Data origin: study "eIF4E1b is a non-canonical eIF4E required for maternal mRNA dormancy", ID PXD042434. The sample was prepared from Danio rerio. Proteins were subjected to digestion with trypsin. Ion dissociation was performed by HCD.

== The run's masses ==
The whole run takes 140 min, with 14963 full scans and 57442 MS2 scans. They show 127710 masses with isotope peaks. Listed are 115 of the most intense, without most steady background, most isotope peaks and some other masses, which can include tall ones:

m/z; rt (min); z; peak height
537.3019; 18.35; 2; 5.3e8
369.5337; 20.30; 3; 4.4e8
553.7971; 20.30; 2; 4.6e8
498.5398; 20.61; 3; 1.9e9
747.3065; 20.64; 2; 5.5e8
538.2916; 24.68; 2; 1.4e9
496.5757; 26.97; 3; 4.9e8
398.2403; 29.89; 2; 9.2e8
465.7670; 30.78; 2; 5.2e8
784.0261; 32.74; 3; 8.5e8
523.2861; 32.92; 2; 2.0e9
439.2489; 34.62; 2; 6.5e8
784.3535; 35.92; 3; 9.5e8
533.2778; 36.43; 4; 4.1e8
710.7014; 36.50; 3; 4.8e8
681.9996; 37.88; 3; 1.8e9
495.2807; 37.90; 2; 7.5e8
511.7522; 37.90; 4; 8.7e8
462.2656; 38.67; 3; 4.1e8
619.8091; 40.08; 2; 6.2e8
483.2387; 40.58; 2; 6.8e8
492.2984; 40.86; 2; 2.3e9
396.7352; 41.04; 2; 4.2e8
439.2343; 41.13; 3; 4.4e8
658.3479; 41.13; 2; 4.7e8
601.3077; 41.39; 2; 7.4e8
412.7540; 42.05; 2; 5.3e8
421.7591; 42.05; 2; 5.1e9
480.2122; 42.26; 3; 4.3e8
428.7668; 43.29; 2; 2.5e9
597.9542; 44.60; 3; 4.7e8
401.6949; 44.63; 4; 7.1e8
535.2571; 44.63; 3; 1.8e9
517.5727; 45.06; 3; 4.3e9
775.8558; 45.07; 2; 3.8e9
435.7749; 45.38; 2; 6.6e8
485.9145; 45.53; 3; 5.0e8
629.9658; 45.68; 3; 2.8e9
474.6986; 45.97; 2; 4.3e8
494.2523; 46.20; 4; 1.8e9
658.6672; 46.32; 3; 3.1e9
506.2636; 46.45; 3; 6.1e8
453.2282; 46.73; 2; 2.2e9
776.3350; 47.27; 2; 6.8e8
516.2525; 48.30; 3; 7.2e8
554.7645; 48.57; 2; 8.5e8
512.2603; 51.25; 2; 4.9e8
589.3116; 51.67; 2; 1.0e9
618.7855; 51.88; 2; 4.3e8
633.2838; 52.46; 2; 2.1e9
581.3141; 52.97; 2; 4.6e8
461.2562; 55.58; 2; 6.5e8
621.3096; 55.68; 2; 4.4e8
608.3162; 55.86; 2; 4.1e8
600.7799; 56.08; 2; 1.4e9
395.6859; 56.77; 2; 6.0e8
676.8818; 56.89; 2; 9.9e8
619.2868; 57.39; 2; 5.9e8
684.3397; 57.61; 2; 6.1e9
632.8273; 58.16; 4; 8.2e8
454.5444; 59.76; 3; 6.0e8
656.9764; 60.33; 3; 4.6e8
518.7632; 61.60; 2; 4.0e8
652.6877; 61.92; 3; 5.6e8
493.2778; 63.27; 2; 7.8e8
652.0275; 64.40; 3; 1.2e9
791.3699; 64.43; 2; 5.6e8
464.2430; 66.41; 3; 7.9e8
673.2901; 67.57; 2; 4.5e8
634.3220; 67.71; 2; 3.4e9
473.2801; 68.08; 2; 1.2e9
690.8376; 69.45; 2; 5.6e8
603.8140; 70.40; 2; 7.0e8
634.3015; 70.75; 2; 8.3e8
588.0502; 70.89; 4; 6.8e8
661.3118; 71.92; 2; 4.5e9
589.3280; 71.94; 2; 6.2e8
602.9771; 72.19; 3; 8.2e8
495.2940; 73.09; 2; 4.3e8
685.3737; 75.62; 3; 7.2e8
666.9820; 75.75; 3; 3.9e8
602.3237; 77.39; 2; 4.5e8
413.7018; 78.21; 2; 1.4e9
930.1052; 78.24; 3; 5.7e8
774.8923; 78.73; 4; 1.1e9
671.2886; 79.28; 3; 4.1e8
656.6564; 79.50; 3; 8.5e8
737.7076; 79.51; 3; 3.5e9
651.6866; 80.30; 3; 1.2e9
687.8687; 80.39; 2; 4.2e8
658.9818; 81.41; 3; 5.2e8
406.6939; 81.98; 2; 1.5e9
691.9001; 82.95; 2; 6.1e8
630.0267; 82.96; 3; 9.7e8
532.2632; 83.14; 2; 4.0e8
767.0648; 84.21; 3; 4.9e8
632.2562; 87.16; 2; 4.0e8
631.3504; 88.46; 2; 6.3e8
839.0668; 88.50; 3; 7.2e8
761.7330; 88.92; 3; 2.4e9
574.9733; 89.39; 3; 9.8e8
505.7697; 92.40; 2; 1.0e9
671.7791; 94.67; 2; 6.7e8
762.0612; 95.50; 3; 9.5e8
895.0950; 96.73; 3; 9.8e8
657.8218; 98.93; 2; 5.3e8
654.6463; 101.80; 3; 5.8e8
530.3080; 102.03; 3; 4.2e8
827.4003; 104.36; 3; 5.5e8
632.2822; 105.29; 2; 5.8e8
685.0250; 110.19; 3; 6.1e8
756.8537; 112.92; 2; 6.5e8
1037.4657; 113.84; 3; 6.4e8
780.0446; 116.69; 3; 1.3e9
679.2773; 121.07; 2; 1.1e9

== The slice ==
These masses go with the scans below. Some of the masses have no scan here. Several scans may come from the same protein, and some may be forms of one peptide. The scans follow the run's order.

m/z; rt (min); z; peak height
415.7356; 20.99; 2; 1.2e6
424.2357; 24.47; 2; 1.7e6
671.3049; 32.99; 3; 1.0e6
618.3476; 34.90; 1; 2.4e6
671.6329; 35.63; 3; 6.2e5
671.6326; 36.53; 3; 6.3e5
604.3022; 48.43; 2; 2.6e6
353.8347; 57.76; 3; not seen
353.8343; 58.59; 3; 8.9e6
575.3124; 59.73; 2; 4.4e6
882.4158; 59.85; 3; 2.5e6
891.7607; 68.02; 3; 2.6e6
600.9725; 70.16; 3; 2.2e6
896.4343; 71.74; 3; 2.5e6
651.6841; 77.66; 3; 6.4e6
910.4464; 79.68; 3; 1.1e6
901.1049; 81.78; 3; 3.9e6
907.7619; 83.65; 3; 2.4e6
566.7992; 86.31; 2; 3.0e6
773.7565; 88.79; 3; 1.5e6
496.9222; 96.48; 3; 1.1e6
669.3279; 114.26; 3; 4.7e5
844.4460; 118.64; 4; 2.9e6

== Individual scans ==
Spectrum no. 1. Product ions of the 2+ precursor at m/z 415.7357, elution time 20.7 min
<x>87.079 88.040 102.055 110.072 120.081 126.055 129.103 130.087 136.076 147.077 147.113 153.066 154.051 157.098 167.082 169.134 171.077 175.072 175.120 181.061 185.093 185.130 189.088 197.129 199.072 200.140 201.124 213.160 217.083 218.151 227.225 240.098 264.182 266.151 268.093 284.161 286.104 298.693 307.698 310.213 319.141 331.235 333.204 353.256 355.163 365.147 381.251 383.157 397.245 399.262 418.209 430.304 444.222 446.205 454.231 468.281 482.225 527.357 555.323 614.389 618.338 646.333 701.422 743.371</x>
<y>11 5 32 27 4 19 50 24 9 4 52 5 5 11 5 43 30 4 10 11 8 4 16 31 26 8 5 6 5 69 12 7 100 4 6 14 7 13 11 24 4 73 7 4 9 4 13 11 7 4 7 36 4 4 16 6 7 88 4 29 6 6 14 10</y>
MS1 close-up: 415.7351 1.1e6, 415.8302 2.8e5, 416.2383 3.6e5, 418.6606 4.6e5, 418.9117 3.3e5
Interpretation: ESSPVLAK [0.99]
From: Uncharacterized protein isoform X1 (LOC137489063, A0AC58IMU1)
What each peak is:
- 147.113: y1
- 218.151: y2
- 331.235: y3
- 430.304: y4
- 527.357: y5
- 264.182: y5^2+
- 614.389: y6
- 307.698: y6^2+
- 701.422: y7
- 217.083: b2
- 129.103: y1-H2O
- 130.087: y1-NH3
- 200.140: y2-H2O
- 201.124: y2-NH3
- 298.693: y6-H2O^2+
- 199.072: b2-H2O
- 286.104: b3-H2O
- 383.157: b4-H2O
- 482.225: b5-H2O
- 102.055: a1
- 189.088: a2
- 147.077: int. SS-CO
- 157.098: int. SP-CO
- 167.082: int. SP-H2O
- 169.134: int. PV-CO
- 175.072: int. SS
- 185.093: int. SP
- 185.130: int. LA
- 197.129: int. PV
- 213.160: int. VL
- 266.151: int. SPV-H2O
- 284.161: int. SPV
- 310.213: int. PVL
- 381.251: int. PVLA
- 397.245: int. SPVL

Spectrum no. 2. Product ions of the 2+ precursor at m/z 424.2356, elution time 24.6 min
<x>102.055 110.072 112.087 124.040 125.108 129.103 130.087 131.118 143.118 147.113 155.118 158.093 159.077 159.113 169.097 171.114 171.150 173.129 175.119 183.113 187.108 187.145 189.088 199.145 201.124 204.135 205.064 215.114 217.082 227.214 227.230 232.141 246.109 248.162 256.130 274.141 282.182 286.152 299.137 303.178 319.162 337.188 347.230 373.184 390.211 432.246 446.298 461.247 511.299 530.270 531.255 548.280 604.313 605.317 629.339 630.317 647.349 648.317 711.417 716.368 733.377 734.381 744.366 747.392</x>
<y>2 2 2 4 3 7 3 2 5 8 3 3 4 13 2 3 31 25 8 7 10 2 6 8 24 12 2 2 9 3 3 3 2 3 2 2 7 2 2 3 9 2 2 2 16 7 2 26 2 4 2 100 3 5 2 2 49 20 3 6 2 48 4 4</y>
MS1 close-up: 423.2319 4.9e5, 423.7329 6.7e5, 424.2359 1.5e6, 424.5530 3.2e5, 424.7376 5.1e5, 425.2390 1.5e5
Interpretation: LSVSASAGR [0.99]
From: Poly(U)-binding-splicing factor PUF60-B (puf60b, Q6IQE0)
What each peak is:
- 175.119: y1
- 232.141: y2
- 303.178: y3
- 390.211: y4
- 461.247: y5
- 548.280: y6
- 647.349: y7
- 734.381: y8
- 201.124: b2
- 158.093: y1-NH3
- 215.114: y2-NH3
- 286.152: y3-NH3
- 373.184: y4-NH3
- 530.270: y6-H2O
- 531.255: y6-NH3
- 629.339: y7-H2O
- 630.317: y7-NH3
- 716.368: y8-H2O
- 183.113: b2-H2O
- 282.182: b3-H2O
- 173.129: a2
- 159.077: int. SA
- 159.113: int. SV-CO
- 169.097: int. SV-H2O
- 187.108: int. SV
- 246.109: int. SAS
- 256.130: int. SVS-H2O
- 274.141: int. SVS
- 112.087: R-NH3 immonium

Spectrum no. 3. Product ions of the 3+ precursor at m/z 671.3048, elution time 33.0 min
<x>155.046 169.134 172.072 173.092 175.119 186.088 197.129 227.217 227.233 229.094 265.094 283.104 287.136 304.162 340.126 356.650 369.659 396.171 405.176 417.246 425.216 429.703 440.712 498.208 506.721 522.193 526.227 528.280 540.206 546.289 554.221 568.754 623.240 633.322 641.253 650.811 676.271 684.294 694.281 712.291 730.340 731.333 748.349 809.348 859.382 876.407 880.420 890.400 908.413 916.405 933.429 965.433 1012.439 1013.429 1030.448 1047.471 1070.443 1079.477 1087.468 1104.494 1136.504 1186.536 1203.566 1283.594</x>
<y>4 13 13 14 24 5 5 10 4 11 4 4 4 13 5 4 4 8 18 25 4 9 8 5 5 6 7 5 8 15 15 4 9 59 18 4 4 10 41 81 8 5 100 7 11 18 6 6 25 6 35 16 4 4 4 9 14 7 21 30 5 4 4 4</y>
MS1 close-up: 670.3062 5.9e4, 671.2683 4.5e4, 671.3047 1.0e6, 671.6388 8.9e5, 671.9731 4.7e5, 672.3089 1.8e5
Interpretation: TAEDHSAPVGNGQDSELER [0.99]
From: Poly(U)-binding-splicing factor PUF60-B (puf60b, Q6IQE0)
What each peak is:
- 175.119: y1
- 304.162: y2
- 417.246: y3
- 546.289: y4
- 633.322: y5
- 748.349: y6
- 876.407: y7
- 933.429: y8
- 1047.471: y9
- 1104.494: y10
- 1203.566: y11
- 650.811: y12^2+
- 173.092: b2
- 554.221: b5
- 641.253: b6
- 712.291: b7
- 356.650: b7^2+
- 809.348: b8
- 405.176: b8^2+
- 908.413: b9
- 965.433: b10
- 1079.477: b11
- 1136.504: b12
- 568.754: b12^2+
- 287.136: y2-NH3
- 528.280: y4-H2O
- 730.340: y6-H2O
- 859.382: y7-NH3
- 429.703: y7-H2O^2+
- 916.405: y8-NH3
- 1030.448: y9-NH3
- 1087.468: y10-NH3
- 1186.536: y11-NH3
- 1283.594: y12-NH3
- 623.240: b6-H2O
- 694.281: b7-H2O
- 396.171: b8-H2O^2+
- 890.400: b9-H2O
- 526.227: a5
- 684.294: a7
- 880.420: a9
- 169.134: int. PV-CO
- 172.072: int. GN
- 186.088: int. GQ
- 197.129: int. PV
- 229.094: int. GNG
- 340.126: int. DHS
- 425.216: int. PVGNG

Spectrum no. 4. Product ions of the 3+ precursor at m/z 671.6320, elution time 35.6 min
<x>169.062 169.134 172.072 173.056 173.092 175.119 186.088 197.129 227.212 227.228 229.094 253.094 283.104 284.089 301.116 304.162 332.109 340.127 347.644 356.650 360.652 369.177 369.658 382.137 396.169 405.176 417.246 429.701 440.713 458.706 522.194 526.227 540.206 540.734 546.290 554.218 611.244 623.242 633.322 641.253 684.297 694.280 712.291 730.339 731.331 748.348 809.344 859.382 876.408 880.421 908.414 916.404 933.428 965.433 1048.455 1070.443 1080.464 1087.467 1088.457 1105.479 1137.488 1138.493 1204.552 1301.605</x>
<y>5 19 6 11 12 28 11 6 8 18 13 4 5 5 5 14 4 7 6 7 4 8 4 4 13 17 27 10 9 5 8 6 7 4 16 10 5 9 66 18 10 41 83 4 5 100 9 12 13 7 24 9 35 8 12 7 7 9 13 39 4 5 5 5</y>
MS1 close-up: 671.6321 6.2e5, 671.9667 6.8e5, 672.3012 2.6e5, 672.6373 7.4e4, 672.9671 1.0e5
Relative to scan 3, this peptide measures about 0.98 Da heavier. Shared peaks include scan 3's y1, y2, y3, y4, y5, y6, y7 and y8. Moved by the same mass: that scan's b11 to 1080.464, b12 to 1137.488, y9 to 1048.455, y10 to 1105.479, y11 to 1204.552.
Interpretation: TAEDHSAPVGN[+0.9840]GQDSELER [0.99]
From: Poly(U)-binding-splicing factor PUF60-B (puf60b, Q6IQE0)
What each peak is:
- 175.119: y1
- 304.162: y2
- 417.246: y3
- 546.290: y4
- 633.322: y5
- 748.348: y6
- 876.408: y7
- 933.428: y8
- 1048.455: y9
- 1105.479: y10
- 1204.552: y11
- 1301.605: y12
- 730.339: y14^2+
- 173.092: b2
- 554.218: b5
- 641.253: b6
- 712.291: b7
- 356.650: b7^2+
- 809.344: b8
- 405.176: b8^2+
- 908.414: b9
- 965.433: b10
- 1080.464: b11
- 540.734: b11^2+
- 1137.488: b12
- 859.382: y7-NH3
- 429.701: y7-H2O^2+
- 916.404: y8-NH3
- 458.706: y8-NH3^2+
- 1087.467: y10-H2O
- 1088.457: y10-NH3
- 623.242: b6-H2O
- 694.280: b7-H2O
- 347.644: b7-H2O^2+
- 396.169: b8-H2O^2+
- 526.227: a5
- 684.297: a7
- 880.421: a9
- 169.134: int. PV-CO
- 173.056: int. GN[+0.9840]
- 186.088: int. GQ
- 197.129: int. PV
- 253.094: int. DH
- 301.116: int. N[+0.9840]GQ
- 332.109: int. DSE
- 340.127: int. DHS
- 369.177: int. PVGN[+0.9840]
- 382.137: int. EDH
- 1138.493: b12 13C

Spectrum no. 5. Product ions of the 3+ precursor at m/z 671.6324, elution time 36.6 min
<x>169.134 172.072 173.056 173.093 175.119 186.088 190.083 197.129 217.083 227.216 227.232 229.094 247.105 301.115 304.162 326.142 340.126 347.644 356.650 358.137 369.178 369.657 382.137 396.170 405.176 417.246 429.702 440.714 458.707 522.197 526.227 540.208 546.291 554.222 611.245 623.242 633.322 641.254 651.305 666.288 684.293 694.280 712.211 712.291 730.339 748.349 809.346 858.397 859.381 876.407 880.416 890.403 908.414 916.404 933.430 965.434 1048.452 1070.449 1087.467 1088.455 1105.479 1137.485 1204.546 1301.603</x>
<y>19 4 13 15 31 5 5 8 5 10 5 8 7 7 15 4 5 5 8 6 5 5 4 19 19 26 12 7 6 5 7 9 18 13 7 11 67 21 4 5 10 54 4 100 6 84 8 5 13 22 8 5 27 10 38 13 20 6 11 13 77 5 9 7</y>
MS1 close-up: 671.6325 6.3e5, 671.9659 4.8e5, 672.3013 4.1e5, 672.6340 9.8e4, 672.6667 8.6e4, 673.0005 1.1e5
The same precursor as scan 4. The peaks in common include scan 4's y6, y7, y8, y9, y10, y11, y12 and y14^2+.
Interpretation: TAEDHSAPVGN[+0.9840]GQDSELER [0.99]
From: Poly(U)-binding-splicing factor PUF60-B (puf60b, Q6IQE0)
What each peak is:
- 175.119: y1
- 304.162: y2
- 417.246: y3
- 546.291: y4
- 633.322: y5
- 748.349: y6
- 876.407: y7
- 933.430: y8
- 1048.452: y9
- 1105.479: y10
- 1204.546: y11
- 1301.603: y12
- 651.305: y12^2+
- 730.339: y14^2+
- 173.093: b2
- 554.222: b5
- 641.254: b6
- 712.291: b7
- 356.650: b7^2+
- 809.346: b8
- 405.176: b8^2+
- 908.414: b9
- 965.434: b10
- 1137.485: b12
- 858.397: y7-H2O
- 859.381: y7-NH3
- 429.702: y7-H2O^2+
- 916.404: y8-NH3
- 458.707: y8-NH3^2+
- 1087.467: y10-H2O
- 1088.455: y10-NH3
- 623.242: b6-H2O
- 694.280: b7-H2O
- 347.644: b7-H2O^2+
- 396.170: b8-H2O^2+
- 890.403: b9-H2O
- 526.227: a5
- 684.293: a7
- 880.416: a9
- 169.134: int. PV-CO
- 173.056: int. GN[+0.9840]
- 186.088: int. GQ
- 197.129: int. PV
- 217.083: int. SE
- 301.115: int. N[+0.9840]GQ
- 340.126: int. DHS
- 358.137: int. GN[+0.9840]GQ
- 369.178: int. PVGN[+0.9840]
- 382.137: int. EDH

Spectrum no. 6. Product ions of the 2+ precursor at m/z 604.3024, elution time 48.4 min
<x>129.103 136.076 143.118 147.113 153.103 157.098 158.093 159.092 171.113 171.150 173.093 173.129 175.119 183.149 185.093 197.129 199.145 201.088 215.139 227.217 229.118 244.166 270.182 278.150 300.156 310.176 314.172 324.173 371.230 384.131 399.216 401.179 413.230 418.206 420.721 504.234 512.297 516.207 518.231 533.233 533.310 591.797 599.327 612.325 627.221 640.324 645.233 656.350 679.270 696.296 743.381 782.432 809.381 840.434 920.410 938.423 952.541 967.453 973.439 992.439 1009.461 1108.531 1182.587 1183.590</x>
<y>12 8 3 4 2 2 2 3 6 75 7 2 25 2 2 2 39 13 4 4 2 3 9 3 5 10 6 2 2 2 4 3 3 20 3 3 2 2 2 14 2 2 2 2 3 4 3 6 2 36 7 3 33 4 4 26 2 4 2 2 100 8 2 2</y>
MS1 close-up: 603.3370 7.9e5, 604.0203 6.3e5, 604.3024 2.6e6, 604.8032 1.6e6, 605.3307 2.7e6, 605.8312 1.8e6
Interpretation: VVAELYDQDR [0.99]
From: Poly(U)-binding-splicing factor PUF60-B (puf60b, Q6IQE0)
What each peak is:
- 175.119: y1
- 418.206: y3
- 533.233: y4
- 696.296: y5
- 809.381: y6
- 938.423: y7
- 1009.461: y8
- 1108.531: y9
- 199.145: b2
- 270.182: b3
- 158.093: y1-NH3
- 401.179: y3-NH3
- 516.207: y4-NH3
- 679.270: y5-NH3
- 920.410: y7-H2O
- 992.439: y8-NH3
- 171.150: a2
- 143.118: int. VA-CO
- 171.113: int. VA
- 173.093: int. AE-CO
- 201.088: int. AE
- 300.156: int. VAE
- 314.172: int. AEL
- 136.076: Y immonium

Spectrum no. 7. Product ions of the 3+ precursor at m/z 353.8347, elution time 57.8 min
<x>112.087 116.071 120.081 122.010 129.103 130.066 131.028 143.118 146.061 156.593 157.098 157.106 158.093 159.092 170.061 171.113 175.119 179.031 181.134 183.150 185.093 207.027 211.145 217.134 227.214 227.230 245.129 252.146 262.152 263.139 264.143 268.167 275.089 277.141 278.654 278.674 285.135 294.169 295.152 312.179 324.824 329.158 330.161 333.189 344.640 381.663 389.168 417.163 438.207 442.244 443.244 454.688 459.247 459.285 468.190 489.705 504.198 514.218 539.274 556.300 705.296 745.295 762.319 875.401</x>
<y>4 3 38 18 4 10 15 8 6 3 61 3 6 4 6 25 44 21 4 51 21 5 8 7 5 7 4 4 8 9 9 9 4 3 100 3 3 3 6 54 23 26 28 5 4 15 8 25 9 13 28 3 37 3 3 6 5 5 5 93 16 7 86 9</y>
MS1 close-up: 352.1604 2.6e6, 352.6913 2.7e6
Interpretation: SPIGC[+45.9877]PFHR [0.90]
From: Uncharacterized protein isoform X1 (LOC137489063, A0AC58IMU1)
What each peak is:
- 175.119: y1
- 312.179: y2
- 156.593: y2^2+
- 459.247: y3
- 556.300: y4
- 278.654: y4^2+
- 705.296: y5
- 762.319: y6
- 381.663: y6^2+
- 875.401: y7
- 438.207: y7^2+
- 324.824: y8^3+
- 185.093: b2
- 504.198: b5
- 158.093: y1-NH3
- 294.169: y2-H2O
- 295.152: y2-NH3
- 539.274: y4-NH3
- 344.640: y5-NH3^2+
- 745.295: y6-NH3
- 157.098: a2
- 143.118: int. IG-CO
- 171.113: int. IG
- 179.031: int. GC[+45.9877]-CO
- 183.150: int. PI-CO
- 207.027: int. GC[+45.9877]
- 211.145: int. PI
- 217.134: int. PF-CO
- 245.129: int. PF
- 268.167: int. PIG
- 285.135: int. FH
- 417.163: int. PIGC[+45.9877]
- 514.218: int. PIGC[+45.9877]P
- 112.087: R-NH3 immonium
- 120.081: F immonium

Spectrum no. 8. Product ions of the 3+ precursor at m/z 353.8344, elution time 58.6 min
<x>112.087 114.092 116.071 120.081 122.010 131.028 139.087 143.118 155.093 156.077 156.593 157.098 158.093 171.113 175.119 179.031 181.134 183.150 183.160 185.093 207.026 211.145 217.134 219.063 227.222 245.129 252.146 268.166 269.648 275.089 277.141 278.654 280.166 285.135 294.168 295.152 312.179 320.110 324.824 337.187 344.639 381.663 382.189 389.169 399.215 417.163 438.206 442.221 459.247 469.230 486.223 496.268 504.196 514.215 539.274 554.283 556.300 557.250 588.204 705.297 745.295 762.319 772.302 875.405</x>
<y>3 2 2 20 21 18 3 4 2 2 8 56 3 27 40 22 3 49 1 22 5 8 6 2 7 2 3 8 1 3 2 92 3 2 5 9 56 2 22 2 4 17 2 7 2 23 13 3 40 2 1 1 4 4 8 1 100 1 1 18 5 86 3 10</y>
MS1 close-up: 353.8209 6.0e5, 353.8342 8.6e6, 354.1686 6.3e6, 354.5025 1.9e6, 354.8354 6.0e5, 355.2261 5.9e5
The same precursor as scan 7. Recurring here: that scan's y4, y4^2+, y5, y6, y6^2+, y7, y7^2+ and y8^3+.
Interpretation: SPIGC[+45.9877]PFHR [0.90]
From: Uncharacterized protein isoform X1 (LOC137489063, A0AC58IMU1)
What each peak is:
- 175.119: y1
- 312.179: y2
- 156.593: y2^2+
- 459.247: y3
- 556.300: y4
- 278.654: y4^2+
- 705.297: y5
- 762.319: y6
- 381.663: y6^2+
- 875.405: y7
- 438.206: y7^2+
- 324.824: y8^3+
- 185.093: b2
- 504.196: b5
- 158.093: y1-NH3
- 294.168: y2-H2O
- 295.152: y2-NH3
- 442.221: y3-NH3
- 539.274: y4-NH3
- 344.639: y5-NH3^2+
- 745.295: y6-NH3
- 280.166: b3-H2O
- 337.187: b4-H2O
- 157.098: a2
- 143.118: int. IG-CO
- 171.113: int. IG
- 179.031: int. GC[+45.9877]-CO
- 183.150: int. PI-CO
- 207.026: int. GC[+45.9877]
- 211.145: int. PI
- 217.134: int. PF-CO
- 245.129: int. PF
- 268.166: int. PIG
- 285.135: int. FH
- 320.110: int. IGC[+45.9877]
- 382.189: int. PFH
- 417.163: int. PIGC[+45.9877]
- 514.215: int. PIGC[+45.9877]P
- 112.087: R-NH3 immonium
- 120.081: F immonium

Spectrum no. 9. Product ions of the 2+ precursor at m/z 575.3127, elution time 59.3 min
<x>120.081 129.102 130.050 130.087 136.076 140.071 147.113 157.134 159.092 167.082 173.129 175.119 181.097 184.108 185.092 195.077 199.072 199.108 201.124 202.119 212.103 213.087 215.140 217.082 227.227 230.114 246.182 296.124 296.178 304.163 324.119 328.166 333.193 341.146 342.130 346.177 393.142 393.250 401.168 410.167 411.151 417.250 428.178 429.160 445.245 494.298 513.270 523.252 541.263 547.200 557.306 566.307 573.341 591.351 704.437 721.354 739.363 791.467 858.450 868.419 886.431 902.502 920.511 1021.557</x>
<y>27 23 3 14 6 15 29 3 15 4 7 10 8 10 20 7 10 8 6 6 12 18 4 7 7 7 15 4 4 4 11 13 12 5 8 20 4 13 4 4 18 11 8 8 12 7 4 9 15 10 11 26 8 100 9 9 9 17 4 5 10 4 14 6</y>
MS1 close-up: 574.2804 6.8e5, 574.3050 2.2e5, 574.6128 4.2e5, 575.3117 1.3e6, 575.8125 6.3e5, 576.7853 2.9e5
Interpretation: QTESIPTFVK [0.99]
From: Uncharacterized protein isoform X1 (LOC137489063, A0AC58IMU1)
What each peak is:
- 147.113: y1
- 246.182: y2
- 393.250: y3
- 494.298: y4
- 591.351: y5
- 296.178: y5^2+
- 704.437: y6
- 791.467: y7
- 920.511: y8
- 1021.557: y9
- 230.114: b2
- 129.102: y1-H2O
- 130.087: y1-NH3
- 573.341: y5-H2O
- 902.502: y8-H2O
- 212.103: b2-H2O
- 213.087: b2-NH3
- 341.146: b3-H2O
- 342.130: b3-NH3
- 428.178: b4-H2O
- 429.160: b4-NH3
- 541.263: b5-H2O
- 739.363: b7-H2O
- 886.431: b8-H2O
- 202.119: a2
- 566.307: precursor-H2O^2+
- 173.129: int. SI-CO
- 181.097: int. PT-H2O
- 199.072: int. ES-H2O
- 199.108: int. PT
- 201.124: int. SI
- 217.082: int. ES
- 328.166: int. PTF-H2O
- 346.177: int. PTF
- 445.245: int. PTFV
- 120.081: F immonium

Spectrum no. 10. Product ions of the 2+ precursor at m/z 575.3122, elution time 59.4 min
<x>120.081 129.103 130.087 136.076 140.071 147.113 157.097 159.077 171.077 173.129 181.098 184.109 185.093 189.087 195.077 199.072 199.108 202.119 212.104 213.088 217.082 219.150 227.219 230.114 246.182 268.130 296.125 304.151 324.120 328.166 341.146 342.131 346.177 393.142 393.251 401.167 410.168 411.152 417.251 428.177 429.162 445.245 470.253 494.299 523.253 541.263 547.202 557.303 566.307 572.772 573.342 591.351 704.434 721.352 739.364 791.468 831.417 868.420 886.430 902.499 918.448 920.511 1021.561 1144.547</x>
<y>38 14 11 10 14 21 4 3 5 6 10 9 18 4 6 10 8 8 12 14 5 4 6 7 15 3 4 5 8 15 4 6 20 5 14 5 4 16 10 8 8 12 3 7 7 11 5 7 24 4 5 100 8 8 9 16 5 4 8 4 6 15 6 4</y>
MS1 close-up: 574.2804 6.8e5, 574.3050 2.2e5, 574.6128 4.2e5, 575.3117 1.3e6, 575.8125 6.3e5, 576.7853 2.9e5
Same precursor as scan 9 and at about the same time. Recurring here: that scan's y2, y3, y4, y5, y6, y7, y8 and y9.
Interpretation: QTESIPTFVK [0.99]
From: Uncharacterized protein isoform X1 (LOC137489063, A0AC58IMU1)
What each peak is:
- 147.113: y1
- 246.182: y2
- 393.251: y3
- 494.299: y4
- 591.351: y5
- 704.434: y6
- 791.468: y7
- 920.511: y8
- 1021.561: y9
- 230.114: b2
- 129.103: y1-H2O
- 130.087: y1-NH3
- 573.342: y5-H2O
- 902.499: y8-H2O
- 212.104: b2-H2O
- 213.088: b2-NH3
- 341.146: b3-H2O
- 342.131: b3-NH3
- 428.177: b4-H2O
- 429.162: b4-NH3
- 541.263: b5-H2O
- 739.364: b7-H2O
- 886.430: b8-H2O
- 202.119: a2
- 566.307: precursor-H2O^2+
- 181.098: int. PT-H2O
- 189.087: int. ES-CO
- 199.072: int. ES-H2O
- 199.108: int. PT
- 217.082: int. ES
- 328.166: int. PTF-H2O
- 346.177: int. PTF
- 445.245: int. PTFV
- 120.081: F immonium
Likely co-fragmented peptide: TGFSTSPESPYTHWK (3+), giving b2 159.077, y3 470.253, y6 831.417, y7 918.448, y9 1144.547

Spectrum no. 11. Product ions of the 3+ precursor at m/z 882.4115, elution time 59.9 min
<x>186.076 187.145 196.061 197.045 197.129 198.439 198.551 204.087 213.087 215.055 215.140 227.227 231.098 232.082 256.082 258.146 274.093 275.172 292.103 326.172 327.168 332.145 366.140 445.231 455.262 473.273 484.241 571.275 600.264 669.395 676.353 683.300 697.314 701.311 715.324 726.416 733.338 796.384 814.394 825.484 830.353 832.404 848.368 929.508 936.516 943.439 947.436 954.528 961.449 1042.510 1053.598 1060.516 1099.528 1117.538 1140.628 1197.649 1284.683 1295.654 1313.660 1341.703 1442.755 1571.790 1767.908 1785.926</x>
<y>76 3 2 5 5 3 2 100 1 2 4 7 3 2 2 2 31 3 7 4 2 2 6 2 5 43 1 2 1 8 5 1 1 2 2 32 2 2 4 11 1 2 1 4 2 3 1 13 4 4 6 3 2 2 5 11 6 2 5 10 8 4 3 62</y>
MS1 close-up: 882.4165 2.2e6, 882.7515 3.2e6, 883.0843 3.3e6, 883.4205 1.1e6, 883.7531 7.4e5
Interpretation: ITETGSGSVEVGPVPTQK with O-linked sugar of composition HexNAc2Hex1NeuAc1 (+859.307 Da); the site is not settled [0.90]
From: Uncharacterized protein isoform X1 (LOC137489063, A0AC58IMU1)
What each peak is:
- 275.172: y2
- 473.273: y4
- 669.395: y6
- 726.416: y7
- 825.484: y8
- 954.528: y9
- 1053.598: y10
- 1140.628: y11
- 1197.649: y12
- 1284.683: y13
- 1341.703: y14
- 1442.755: y15
- 1571.790: y16
- 215.140: b2
- 445.231: b4
- 733.338: b8
- 832.404: b9
- 961.449: b10
- 1060.516: b11
- 1117.538: b12
- 1313.660: b14
- 258.146: y2-NH3
- 455.262: y4-H2O
- 936.516: y9-H2O
- 197.129: b2-H2O
- 326.172: b3-H2O
- 484.241: b5-H2O
- 571.275: b6-H2O
- 715.324: b8-H2O
- 814.394: b9-H2O
- 943.439: b10-H2O
- 1042.510: b11-H2O
- 1099.528: b12-H2O
- 1295.654: b14-H2O
- 187.145: a2
- 186.076: ox HexNAc-H2O
- 204.087: ox HexNAc
- 274.093: ox NeuAc-H2O
- 292.103: ox NeuAc
- 366.140: ox HexHexNAc
- 1785.926: Y0
- 213.087: int. TE-H2O
- 231.098: int. TE
- 327.168: int. PTQ
- 332.145: int. TET

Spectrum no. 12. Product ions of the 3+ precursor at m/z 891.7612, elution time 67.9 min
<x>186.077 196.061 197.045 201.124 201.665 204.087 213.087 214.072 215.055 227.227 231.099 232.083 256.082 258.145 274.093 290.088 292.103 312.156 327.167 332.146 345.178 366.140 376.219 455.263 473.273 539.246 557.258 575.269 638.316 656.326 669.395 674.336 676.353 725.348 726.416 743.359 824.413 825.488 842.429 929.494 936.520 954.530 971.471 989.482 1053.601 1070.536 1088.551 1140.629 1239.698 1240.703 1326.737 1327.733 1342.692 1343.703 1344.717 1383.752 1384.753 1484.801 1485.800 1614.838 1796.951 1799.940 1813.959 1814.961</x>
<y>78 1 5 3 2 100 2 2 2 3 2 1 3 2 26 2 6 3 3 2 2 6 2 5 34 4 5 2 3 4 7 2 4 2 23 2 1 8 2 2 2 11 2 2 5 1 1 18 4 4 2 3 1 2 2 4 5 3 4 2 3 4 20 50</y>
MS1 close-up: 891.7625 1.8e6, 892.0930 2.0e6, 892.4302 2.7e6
Interpretation: VTETGSVSVEVGPVPTQK with O-linked sugar of composition HexNAc2Hex1NeuAc1 (+859.307 Da); the site is not settled [0.90]
From: Uncharacterized protein isoform X1 (LOC137489063, A0AC58IMU1)
What each peak is:
- 376.219: y3
- 473.273: y4
- 669.395: y6
- 726.416: y7
- 825.488: y8
- 954.530: y9
- 1053.601: y10
- 1140.629: y11
- 1239.698: y12
- 1326.737: y13
- 1383.752: y14
- 1484.801: y15
- 201.124: b2
- 575.269: b6
- 674.336: b7
- 989.482: b10
- 1088.551: b11
- 258.145: y2-NH3
- 455.263: y4-H2O
- 936.520: y9-H2O
- 312.156: b3-H2O
- 557.258: b6-H2O
- 656.326: b7-H2O
- 743.359: b8-H2O
- 842.429: b9-H2O
- 971.471: b10-H2O
- 1070.536: b11-H2O
- 186.077: ox HexNAc-H2O
- 204.087: ox HexNAc
- 274.093: ox NeuAc-H2O
- 292.103: ox NeuAc
- 366.140: ox HexHexNAc
- 1813.959: Y0
- 213.087: int. TE-H2O
- 231.099: int. TE
- 327.167: int. PTQ
- 332.146: int. TET
- 345.178: int. TGSV
- 1240.703: y12 13C
- 1327.733: y13 13C
- 1384.753: y14 13C
- 1485.800: y15 13C

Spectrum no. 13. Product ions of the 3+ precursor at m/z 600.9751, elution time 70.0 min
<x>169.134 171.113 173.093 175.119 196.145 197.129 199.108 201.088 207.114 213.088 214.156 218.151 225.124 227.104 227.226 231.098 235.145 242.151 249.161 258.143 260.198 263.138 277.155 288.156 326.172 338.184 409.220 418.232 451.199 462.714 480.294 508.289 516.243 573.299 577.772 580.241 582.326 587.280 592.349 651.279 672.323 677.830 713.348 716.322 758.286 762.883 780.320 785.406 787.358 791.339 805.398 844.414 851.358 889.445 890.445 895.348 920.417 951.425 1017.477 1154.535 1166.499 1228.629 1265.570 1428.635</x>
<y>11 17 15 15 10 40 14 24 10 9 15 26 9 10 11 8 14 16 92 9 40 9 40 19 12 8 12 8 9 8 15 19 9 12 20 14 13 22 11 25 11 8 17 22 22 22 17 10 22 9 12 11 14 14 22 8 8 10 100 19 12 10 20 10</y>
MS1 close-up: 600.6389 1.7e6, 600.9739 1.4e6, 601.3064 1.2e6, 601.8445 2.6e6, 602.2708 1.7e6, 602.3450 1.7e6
Interpretation: IYVASIHPDLSDDDIK [0.99]
From: Poly(U)-binding-splicing factor PUF60-B (puf60b, Q6IQE0)
What each peak is:
- 260.198: y2
- 805.398: y7
- 920.417: y8
- 1017.477: y9
- 1154.535: y10
- 577.772: y10^2+
- 677.830: y12^2+
- 713.348: y13^2+
- 762.883: y14^2+
- 844.414: y15^2+
- 277.155: b2
- 249.161: a2
- 326.172: int. PDL
- 338.184: int. SIH
- 409.220: int. ASIH

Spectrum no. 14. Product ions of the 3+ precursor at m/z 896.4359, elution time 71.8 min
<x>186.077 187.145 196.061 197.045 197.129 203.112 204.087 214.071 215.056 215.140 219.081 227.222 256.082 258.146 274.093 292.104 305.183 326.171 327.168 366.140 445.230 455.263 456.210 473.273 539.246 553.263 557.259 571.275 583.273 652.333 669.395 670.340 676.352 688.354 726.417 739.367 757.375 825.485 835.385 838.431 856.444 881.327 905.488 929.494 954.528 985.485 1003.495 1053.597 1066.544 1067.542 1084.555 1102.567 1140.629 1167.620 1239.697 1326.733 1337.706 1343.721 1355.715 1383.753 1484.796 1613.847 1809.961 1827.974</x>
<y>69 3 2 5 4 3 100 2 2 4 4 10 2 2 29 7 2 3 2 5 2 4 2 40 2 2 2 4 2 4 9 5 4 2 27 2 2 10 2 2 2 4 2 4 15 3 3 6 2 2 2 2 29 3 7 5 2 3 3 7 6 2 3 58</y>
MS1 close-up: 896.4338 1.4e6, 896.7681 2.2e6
Interpretation: LTETGSVSVEVGPVPTQK, carrying O-linked sugar of composition HexNAc2Hex1NeuAc1 (+859.307 Da) at an undetermined site [0.90]
From: Uncharacterized protein isoform X1 (LOC137489063, A0AC58IMU1)
What each peak is:
- 473.273: y4
- 669.395: y6
- 726.417: y7
- 825.485: y8
- 954.528: y9
- 1053.597: y10
- 1140.629: y11
- 1239.697: y12
- 1326.733: y13
- 1383.753: y14
- 1484.796: y15
- 1613.847: y16
- 215.140: b2
- 445.230: b4
- 688.354: b7
- 1003.495: b10
- 1102.567: b11
- 1355.715: b14
- 258.146: y2-NH3
- 455.263: y4-H2O
- 197.129: b2-H2O
- 326.171: b3-H2O
- 571.275: b6-H2O
- 670.340: b7-H2O
- 757.375: b8-H2O
- 856.444: b9-H2O
- 985.485: b10-H2O
- 1084.555: b11-H2O
- 1337.706: b14-H2O
- 187.145: a2
- 186.077: ox HexNAc-H2O
- 204.087: ox HexNAc
- 274.093: ox NeuAc-H2O
- 292.104: ox NeuAc
- 366.140: ox HexHexNAc
- 1827.974: Y0
- 327.168: int. PTQ

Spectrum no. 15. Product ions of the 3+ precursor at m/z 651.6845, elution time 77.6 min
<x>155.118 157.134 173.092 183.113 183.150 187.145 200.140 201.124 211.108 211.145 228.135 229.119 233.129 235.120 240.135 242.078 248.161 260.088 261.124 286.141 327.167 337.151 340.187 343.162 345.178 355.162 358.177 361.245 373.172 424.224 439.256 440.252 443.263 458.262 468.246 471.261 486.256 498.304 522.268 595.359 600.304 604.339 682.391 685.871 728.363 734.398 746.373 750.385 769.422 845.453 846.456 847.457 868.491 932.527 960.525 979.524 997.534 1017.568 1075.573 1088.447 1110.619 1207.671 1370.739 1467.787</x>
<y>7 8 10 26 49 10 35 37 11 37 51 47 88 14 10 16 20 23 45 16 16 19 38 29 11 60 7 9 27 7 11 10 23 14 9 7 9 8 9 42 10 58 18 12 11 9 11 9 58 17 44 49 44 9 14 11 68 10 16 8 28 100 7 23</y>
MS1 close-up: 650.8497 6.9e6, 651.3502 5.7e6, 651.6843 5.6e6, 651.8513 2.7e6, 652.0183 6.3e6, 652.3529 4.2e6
Interpretation: LN[+0.9840]GSIPYPLEVSSPHITK [0.95]
From: Uncharacterized protein isoform X1 (LOC137489063, A0AC58IMU1)
What each peak is:
- 248.161: y2
- 361.245: y3
- 498.304: y4
- 595.359: y5
- 682.391: y6
- 769.422: y7
- 868.491: y8
- 997.534: y9
- 1110.619: y10
- 1207.671: y11
- 604.339: y11^2+
- 1370.739: y12
- 685.871: y12^2+
- 1467.787: y13
- 734.398: y13^2+
- 229.119: b2
- 286.141: b3
- 373.172: b4
- 486.256: b5
- 746.373: b7
- 979.524: y9-H2O
- 211.108: b2-H2O
- 355.162: b4-H2O
- 468.246: b5-H2O
- 728.363: b7-H2O
- 201.124: a2
- 345.178: a4
- 458.262: a5
- 183.150: int. IP-CO
- 211.145: int. IP
- 233.129: int. PY-CO
- 235.120: int. PH
- 242.078: int. N[+0.9840]GS-H2O
- 260.088: int. N[+0.9840]GS
- 261.124: int. PY
- 340.187: int. PLE
- 358.177: int. PYP
- 439.256: int. PLEV
- 471.261: int. IPYP
- 600.304: int. PYPLE

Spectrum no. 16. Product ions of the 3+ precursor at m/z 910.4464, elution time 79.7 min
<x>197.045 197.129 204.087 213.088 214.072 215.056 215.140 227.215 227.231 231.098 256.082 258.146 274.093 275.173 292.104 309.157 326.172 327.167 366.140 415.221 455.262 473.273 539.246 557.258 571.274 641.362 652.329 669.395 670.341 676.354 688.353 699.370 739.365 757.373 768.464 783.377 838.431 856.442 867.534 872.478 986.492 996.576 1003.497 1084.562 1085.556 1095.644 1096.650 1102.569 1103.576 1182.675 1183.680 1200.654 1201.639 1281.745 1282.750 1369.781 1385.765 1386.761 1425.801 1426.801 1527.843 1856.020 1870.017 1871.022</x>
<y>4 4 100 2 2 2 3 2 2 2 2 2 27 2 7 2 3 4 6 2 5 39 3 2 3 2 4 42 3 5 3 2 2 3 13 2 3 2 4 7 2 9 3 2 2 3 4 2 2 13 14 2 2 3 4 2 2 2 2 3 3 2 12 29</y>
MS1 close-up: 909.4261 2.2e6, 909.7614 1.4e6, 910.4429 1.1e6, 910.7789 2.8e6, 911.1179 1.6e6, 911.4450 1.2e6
Interpretation: LTETGSVSVEVVPVPTQK and O-linked sugar of composition HexNAc2Hex1NeuAc1 (+859.307 Da), position not fixed by the fragments [0.90]
From: Uncharacterized protein isoform X1 (LOC137489063, A0AC58IMU1)
What each peak is:
- 275.173: y2
- 473.273: y4
- 669.395: y6
- 768.464: y7
- 867.534: y8
- 996.576: y9
- 1095.644: y10
- 1182.675: y11
- 1281.745: y12
- 1425.801: y14
- 215.140: b2
- 688.353: b7
- 1003.497: b10
- 1102.569: b11
- 1201.639: b12
- 258.146: y2-NH3
- 455.262: y4-H2O
- 197.129: b2-H2O
- 326.172: b3-H2O
- 571.274: b6-H2O
- 670.341: b7-H2O
- 757.373: b8-H2O
- 856.442: b9-H2O
- 1084.562: b11-H2O
- 204.087: ox HexNAc
- 274.093: ox NeuAc-H2O
- 292.104: ox NeuAc
- 366.140: ox HexHexNAc
- 1870.017: Y0
- 213.088: int. TE-H2O
- 231.098: int. TE
- 309.157: int. PTQ-H2O
- 327.167: int. PTQ
- 415.221: int. VSVE
- 1085.556: b11-H2O 13C
- 1096.650: y10 13C
- 1103.576: b11 13C
- 1183.680: y11 13C
- 1282.750: y12 13C
- 1426.801: y14 13C

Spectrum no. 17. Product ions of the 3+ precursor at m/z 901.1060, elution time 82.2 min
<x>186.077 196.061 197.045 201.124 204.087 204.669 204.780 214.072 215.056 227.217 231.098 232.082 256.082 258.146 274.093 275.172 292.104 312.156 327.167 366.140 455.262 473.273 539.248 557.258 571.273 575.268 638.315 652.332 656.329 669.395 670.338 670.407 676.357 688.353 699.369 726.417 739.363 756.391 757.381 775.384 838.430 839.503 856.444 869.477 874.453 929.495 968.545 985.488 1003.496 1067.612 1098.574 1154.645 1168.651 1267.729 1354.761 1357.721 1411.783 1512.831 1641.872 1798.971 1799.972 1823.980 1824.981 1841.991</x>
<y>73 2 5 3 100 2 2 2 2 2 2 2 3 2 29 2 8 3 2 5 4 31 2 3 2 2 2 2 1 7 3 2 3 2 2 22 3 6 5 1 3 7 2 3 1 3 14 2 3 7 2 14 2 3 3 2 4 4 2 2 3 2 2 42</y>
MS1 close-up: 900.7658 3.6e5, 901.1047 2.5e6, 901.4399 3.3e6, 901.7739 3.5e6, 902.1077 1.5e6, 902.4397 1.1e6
Interpretation: VTETGSLSVEIGPVPTQK with O-linked sugar of composition HexNAc2Hex1NeuAc1 (+859.307 Da) (unlocalised) [0.90]
From: Uncharacterized protein isoform X1 (LOC137489063, A0AC58IMU1)
What each peak is:
- 275.172: y2
- 473.273: y4
- 669.395: y6
- 726.417: y7
- 839.503: y8
- 968.545: y9
- 1067.612: y10
- 1154.645: y11
- 1267.729: y12
- 1354.761: y13
- 1411.783: y14
- 1512.831: y15
- 1641.872: y16
- 201.124: b2
- 575.268: b6
- 688.353: b7
- 775.384: b8
- 874.453: b9
- 1003.496: b10
- 258.146: y2-NH3
- 455.262: y4-H2O
- 312.156: b3-H2O
- 557.258: b6-H2O
- 670.338: b7-H2O
- 757.381: b8-H2O
- 856.444: b9-H2O
- 985.488: b10-H2O
- 1098.574: b11-H2O
- 186.077: ox HexNAc-H2O
- 204.087: ox HexNAc
- 274.093: ox NeuAc-H2O
- 292.104: ox NeuAc
- 366.140: ox HexHexNAc
- 1841.991: Y0
- 231.098: int. TE
- 327.167: int. PTQ

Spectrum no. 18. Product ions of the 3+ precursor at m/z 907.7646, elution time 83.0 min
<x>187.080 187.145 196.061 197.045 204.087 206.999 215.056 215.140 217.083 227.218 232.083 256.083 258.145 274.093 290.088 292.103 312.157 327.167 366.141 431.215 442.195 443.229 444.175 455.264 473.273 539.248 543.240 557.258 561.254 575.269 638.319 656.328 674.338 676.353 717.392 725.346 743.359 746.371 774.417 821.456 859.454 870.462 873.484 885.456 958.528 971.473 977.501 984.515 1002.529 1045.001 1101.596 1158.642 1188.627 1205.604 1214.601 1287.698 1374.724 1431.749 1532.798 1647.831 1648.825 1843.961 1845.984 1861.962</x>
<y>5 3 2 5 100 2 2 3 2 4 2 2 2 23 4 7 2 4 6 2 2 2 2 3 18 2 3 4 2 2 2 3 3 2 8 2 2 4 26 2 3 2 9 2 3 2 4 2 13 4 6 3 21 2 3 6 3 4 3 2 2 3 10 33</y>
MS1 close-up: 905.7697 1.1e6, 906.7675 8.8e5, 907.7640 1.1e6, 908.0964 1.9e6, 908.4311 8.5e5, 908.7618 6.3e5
Interpretation: ITDTGSVSVEVGPFPTQK and O-linked sugar of composition HexNAc2Hex1NeuAc1 (+859.307 Da), position not fixed by the fragments [0.90]
From: Uncharacterized protein isoform X1 (LOC137489063, A0AC58IMU1)
What each peak is:
- 473.273: y4
- 717.392: y6
- 774.417: y7
- 873.484: y8
- 1002.529: y9
- 1101.596: y10
- 1188.627: y11
- 1287.698: y12
- 1374.724: y13
- 1431.749: y14
- 1532.798: y15
- 1647.831: y16
- 215.140: b2
- 431.215: b4
- 575.269: b6
- 674.338: b7
- 258.145: y2-NH3
- 455.264: y4-H2O
- 984.515: y9-H2O
- 312.157: b3-H2O
- 557.258: b6-H2O
- 656.328: b7-H2O
- 743.359: b8-H2O
- 971.473: b10-H2O
- 187.145: a2
- 204.087: ox HexNAc
- 274.093: ox NeuAc-H2O
- 292.103: ox NeuAc
- 366.141: ox HexHexNAc
- 1861.962: Y0
- 217.083: int. TD
- 327.167: int. PTQ
- 443.229: int. PFPT
- 1648.825: y16 13C

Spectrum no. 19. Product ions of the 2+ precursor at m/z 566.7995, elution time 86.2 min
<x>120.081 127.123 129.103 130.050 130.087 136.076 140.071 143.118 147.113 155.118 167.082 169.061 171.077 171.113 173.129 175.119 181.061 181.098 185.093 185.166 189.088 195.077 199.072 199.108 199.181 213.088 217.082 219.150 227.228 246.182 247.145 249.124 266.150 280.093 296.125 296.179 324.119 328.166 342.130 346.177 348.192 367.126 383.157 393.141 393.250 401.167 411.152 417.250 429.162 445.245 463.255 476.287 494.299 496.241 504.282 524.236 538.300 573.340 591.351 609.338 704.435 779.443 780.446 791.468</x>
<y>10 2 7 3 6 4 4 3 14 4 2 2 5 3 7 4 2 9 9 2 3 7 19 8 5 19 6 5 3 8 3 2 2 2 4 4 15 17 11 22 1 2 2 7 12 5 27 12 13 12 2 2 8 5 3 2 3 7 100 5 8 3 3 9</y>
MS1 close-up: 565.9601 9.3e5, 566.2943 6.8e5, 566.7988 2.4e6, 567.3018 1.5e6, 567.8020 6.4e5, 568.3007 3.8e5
Against scan 10, the neutral mass is about 17.03 Da lighter. Shared peaks include scan 10's y1, y2, y3, y4, y5, y6 and y7. Shifted by that mass: that scan's b2 to 213.088.
Interpretation: [-17.0265]-QTESIPTFVK [0.99]
From: Uncharacterized protein isoform X1 (LOC137489063, A0AC58IMU1)
What each peak is:
- 147.113: y1
- 246.182: y2
- 393.250: y3
- 494.299: y4
- 591.351: y5
- 296.179: y5^2+
- 704.435: y6
- 791.468: y7
- 213.088: b2
- 342.130: b3
- 429.162: b4
- 129.103: y1-H2O
- 130.087: y1-NH3
- 476.287: y4-H2O
- 573.340: y5-H2O
- 195.077: b2-H2O
- 324.119: b3-H2O
- 411.152: b4-H2O
- 524.236: b5-H2O
- 185.093: a2
- 401.167: a4
- 171.113: int. PT-CO
- 181.098: int. PT-H2O
- 189.088: int. ES-CO
- 199.072: int. ES-H2O
- 199.108: int. PT
- 217.082: int. ES
- 219.150: int. FV-CO
- 247.145: int. FV
- 249.124: int. TF
- 328.166: int. PTF-H2O
- 346.177: int. PTF
- 348.192: int. TFV
- 445.245: int. PTFV
- 120.081: F immonium

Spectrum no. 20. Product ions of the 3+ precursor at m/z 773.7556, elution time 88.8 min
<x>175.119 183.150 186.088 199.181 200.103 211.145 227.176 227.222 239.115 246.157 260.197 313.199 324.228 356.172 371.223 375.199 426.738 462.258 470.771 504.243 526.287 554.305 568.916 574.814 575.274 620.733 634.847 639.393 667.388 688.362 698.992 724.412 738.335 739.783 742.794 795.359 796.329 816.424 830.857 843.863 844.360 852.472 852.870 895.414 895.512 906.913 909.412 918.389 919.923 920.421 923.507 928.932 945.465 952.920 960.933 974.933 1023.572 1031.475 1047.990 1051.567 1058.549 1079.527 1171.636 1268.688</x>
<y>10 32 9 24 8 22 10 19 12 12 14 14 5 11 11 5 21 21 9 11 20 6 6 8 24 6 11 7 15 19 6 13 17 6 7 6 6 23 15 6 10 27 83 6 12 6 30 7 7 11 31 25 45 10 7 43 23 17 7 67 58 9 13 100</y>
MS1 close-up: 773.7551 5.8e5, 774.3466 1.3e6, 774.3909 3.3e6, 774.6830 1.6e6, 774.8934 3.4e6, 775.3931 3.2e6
Interpretation: VGRPGSIGQAQPIIEQLAEEAR [0.99]
From: Poly(U)-binding-splicing factor PUF60-B (puf60b, Q6IQE0)
What each peak is:
- 175.119: y1
- 246.157: y2
- 375.199: y3
- 504.243: y4
- 575.274: y5
- 688.362: y6
- 816.424: y7
- 945.465: y8
- 1058.549: y9
- 1171.636: y10
- 1268.688: y11
- 634.847: y11^2+
- 313.199: b3
- 554.305: b6
- 667.388: b7
- 724.412: b8
- 852.472: b9
- 426.738: b9^2+
- 923.507: b10
- 462.258: b10^2+
- 1051.567: b11
- 526.287: b11^2+
- 574.814: b12^2+
- 639.393: a7
- 895.512: a10
- 1023.572: a11
- 183.150: int. PI-CO
- 186.088: int. GQ
- 199.181: int. II-CO
- 200.103: int. QA
- 211.145: int. PI
- 227.176: int. II
- 324.228: int. PII

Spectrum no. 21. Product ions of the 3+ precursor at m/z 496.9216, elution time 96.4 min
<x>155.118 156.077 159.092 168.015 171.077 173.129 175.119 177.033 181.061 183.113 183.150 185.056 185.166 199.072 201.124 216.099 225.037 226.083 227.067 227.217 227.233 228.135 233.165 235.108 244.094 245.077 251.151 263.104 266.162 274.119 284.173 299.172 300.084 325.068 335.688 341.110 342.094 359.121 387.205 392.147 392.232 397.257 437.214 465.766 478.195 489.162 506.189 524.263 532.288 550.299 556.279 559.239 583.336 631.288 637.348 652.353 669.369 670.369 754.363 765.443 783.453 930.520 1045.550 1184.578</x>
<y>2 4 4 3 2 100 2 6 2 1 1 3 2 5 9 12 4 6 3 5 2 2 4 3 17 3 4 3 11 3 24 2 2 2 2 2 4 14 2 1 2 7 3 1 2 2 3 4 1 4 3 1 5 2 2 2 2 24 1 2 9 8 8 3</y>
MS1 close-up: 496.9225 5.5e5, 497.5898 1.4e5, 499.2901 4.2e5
Interpretation: SINEDFLSWIHK [0.99]
From: Vitellogenin 5 precursor (vtg5, A0A8M1N6R0)
What each peak is:
- 284.173: y2
- 397.257: y3
- 583.336: y4
- 670.369: y5
- 335.688: y5^2+
- 783.453: y6
- 392.232: y6^2+
- 930.520: y7
- 465.766: y7^2+
- 1045.550: y8
- 201.124: b2
- 559.239: b5
- 266.162: y2-H2O
- 652.353: y5-H2O
- 765.443: y6-H2O
- 183.113: b2-H2O
- 173.129: a2
- 216.099: int. NE-CO
- 226.083: int. NE-H2O
- 227.067: int. ED-H2O
- 228.135: int. IN
- 235.108: int. DF-CO
- 244.094: int. NE
- 245.077: int. ED
- 251.151: int. IH
- 263.104: int. DF
- 274.119: int. SW
- 341.110: int. NED-H2O
- 359.121: int. NED
- 387.205: int. LSW
- 392.147: int. EDF
- 506.189: int. NEDF
- 524.263: int. SWIH
- 159.092: W immonium

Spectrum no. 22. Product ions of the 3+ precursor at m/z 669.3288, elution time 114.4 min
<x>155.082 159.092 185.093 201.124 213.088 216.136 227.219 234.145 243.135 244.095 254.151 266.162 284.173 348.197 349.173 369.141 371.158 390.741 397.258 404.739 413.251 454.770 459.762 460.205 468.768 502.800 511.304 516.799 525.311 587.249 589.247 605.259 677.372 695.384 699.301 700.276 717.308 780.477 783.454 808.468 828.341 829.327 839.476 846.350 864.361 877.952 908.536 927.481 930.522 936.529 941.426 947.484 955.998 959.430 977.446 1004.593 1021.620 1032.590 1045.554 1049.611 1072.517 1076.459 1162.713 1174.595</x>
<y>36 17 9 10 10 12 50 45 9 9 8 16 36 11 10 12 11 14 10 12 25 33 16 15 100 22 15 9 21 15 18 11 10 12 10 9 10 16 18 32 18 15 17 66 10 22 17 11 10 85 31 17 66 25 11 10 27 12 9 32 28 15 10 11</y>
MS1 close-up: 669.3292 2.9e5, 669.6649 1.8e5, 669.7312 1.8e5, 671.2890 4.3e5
Compared with scan 21, this peptide measures about 517.22 Da heavier. The peaks in common include scan 21's y2, y3, y6, y7 and y8. Moved by the same mass: scan 21's b5 to 1076.459 (b10 here).
Interpretation: PDGTFSINEDFLSWIHK [0.90]
From: Vitellogenin 5 precursor (vtg5, A0A8M1N6R0)
What each peak is:
- 284.173: y2
- 397.258: y3
- 783.454: y6
- 930.522: y7
- 1045.554: y8
- 1174.595: y9
- 213.088: b2
- 371.158: b4
- 605.259: b6
- 1076.459: b10
- 266.162: y2-H2O
- 587.249: b6-H2O
- 185.093: a2
- 159.092: W immonium

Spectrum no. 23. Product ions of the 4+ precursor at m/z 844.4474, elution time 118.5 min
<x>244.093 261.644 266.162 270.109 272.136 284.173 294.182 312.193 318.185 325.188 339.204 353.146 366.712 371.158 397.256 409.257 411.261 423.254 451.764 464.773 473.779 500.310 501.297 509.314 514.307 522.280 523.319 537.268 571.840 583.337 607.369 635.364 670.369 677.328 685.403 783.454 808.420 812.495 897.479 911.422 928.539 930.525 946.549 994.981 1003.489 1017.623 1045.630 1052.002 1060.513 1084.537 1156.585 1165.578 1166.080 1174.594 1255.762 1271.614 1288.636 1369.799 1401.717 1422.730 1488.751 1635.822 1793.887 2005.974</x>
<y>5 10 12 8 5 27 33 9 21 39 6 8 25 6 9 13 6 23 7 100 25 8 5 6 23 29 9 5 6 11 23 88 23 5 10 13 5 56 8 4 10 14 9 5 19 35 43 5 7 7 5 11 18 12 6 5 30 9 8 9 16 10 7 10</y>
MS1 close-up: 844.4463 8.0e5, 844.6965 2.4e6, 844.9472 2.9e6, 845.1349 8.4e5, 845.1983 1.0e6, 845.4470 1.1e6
Against scan 22, the neutral mass is about 1368.80 Da heavier. The peaks in common include scan 22's y2, y3, y6, y7 and y9.
Interpretation: RDIHLPITVPINPDGTFSINEDFLSWIHK [0.99]
From: Vitellogenin 5 precursor (vtg5, A0A8M1N6R0)
What each peak is:
- 284.173: y2
- 397.256: y3
- 583.337: y4
- 670.369: y5
- 783.454: y6
- 930.525: y7
- 1174.594: y9
- 1288.636: y10
- 1401.717: y11
- 1488.751: y12
- 1635.822: y13
- 1793.887: y15
- 2005.974: y17
- 1003.489: y17^2+
- 1060.513: y18^2+
- 1165.578: y20^2+
- 272.136: b2
- 522.280: b4
- 261.644: b4^2+
- 635.364: b5
- 318.185: b5^2+
- 366.712: b6^2+
- 423.254: b7^2+
- 946.549: b8
- 473.779: b8^2+
- 571.840: b10^2+
- 1255.762: b11
- 1369.799: b12
- 685.403: b12^2+
- 266.162: y2-H2O
- 1156.585: y9-H2O
- 1271.614: y10-NH3
- 994.981: y17-NH3^2+
- 1052.002: y18-NH3^2+
- 928.539: b8-H2O
- 464.773: b8-H2O^2+
- 514.307: b9-H2O^2+
- 607.369: a5
- 244.093: int. NE
- 270.109: int. PDG
- 294.182: int. PIT-H2O
- 312.193: int. PIT
- 325.188: int. PIN
- 371.158: int. PDGT
- 411.261: int. PITV
- 537.268: int. PINPD
- 1166.080: y20^2+ 13C

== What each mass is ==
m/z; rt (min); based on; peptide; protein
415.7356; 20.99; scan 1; ESSPVLAK; Uncharacterized protein isoform X1 (A0AC58IMU1)
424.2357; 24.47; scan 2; LSVSASAGR; puf60b
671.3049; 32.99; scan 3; TAEDHSAPVGNGQDSELER; puf60b
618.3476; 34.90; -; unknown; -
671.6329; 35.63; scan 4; TAEDHSAPVGN[+0.9840]GQDSELER; puf60b
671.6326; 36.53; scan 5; TAEDHSAPVGN[+0.9840]GQDSELER; puf60b
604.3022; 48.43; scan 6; VVAELYDQDR; puf60b
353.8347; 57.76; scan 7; SPIGC[+45.9877]PFHR; Uncharacterized protein isoform X1 (A0AC58IMU1)
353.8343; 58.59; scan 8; SPIGC[+45.9877]PFHR; Uncharacterized protein isoform X1 (A0AC58IMU1)
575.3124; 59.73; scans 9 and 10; QTESIPTFVK; Uncharacterized protein isoform X1 (A0AC58IMU1)
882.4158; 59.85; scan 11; ITETGSGSVEVGPVPTQK with O-linked sugar of composition HexNAc2Hex1NeuAc1 (+859.307 Da); the site is not settled; Uncharacterized protein isoform X1 (A0AC58IMU1)
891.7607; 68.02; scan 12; VTETGSVSVEVGPVPTQK plus O-linked sugar of composition HexNAc2Hex1NeuAc1 (+859.307 Da), site not determined; Uncharacterized protein isoform X1 (A0AC58IMU1)
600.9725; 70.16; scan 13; IYVASIHPDLSDDDIK; puf60b
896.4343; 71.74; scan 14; LTETGSVSVEVGPVPTQK plus O-linked sugar of composition HexNAc2Hex1NeuAc1 (+859.307 Da), site not determined; Uncharacterized protein isoform X1 (A0AC58IMU1)
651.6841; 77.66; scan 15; LN[+0.9840]GSIPYPLEVSSPHITK; Uncharacterized protein isoform X1 (A0AC58IMU1)
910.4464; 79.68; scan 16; LTETGSVSVEVVPVPTQK plus O-linked sugar of composition HexNAc2Hex1NeuAc1 (+859.307 Da), site not determined; Uncharacterized protein isoform X1 (A0AC58IMU1)
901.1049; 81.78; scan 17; VTETGSLSVEIGPVPTQK with O-linked sugar of composition HexNAc2Hex1NeuAc1 (+859.307 Da) (unlocalised); Uncharacterized protein isoform X1 (A0AC58IMU1)
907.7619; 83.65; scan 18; ITDTGSVSVEVGPFPTQK plus O-linked sugar of composition HexNAc2Hex1NeuAc1 (+859.307 Da), site not determined; Uncharacterized protein isoform X1 (A0AC58IMU1)
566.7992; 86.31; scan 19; [-17.0265]-QTESIPTFVK; Uncharacterized protein isoform X1 (A0AC58IMU1)
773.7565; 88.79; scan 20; VGRPGSIGQAQPIIEQLAEEAR; puf60b
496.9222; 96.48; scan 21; SINEDFLSWIHK; vtg5
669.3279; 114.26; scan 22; PDGTFSINEDFLSWIHK; vtg5
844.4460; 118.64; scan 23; RDIHLPITVPINPDGTFSINEDFLSWIHK; vtg5

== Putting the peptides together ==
- Scans 1, 7, 8, 9, 10, 11, 12, 14, 15, 16, 17, 18 and 19: 10 peptides of Uncharacterized protein isoform X1 (LOC137489063, A0AC58IMU1). These scans cover residues 23-31, 79-104, 130-139, 397-414, 487-504, 577-594, 861-878, 933-950 and 2824-2841 of its 5408 residues.
- Scans 2, 3, 4, 5, 6, 13 and 20: 5 peptides of Poly(U)-binding-splicing factor PUF60-B (puf60b, Q6IQE0). These scans cover residues 159-180, 185-200, 383-410 and 499-508 of its 516 residues.
- Scans 21, 22 and 23: 3 peptides of Vitellogenin 5 precursor (vtg5, A0A8M1N6R0). These scans cover residues 1325-1353 of its 1358 residues.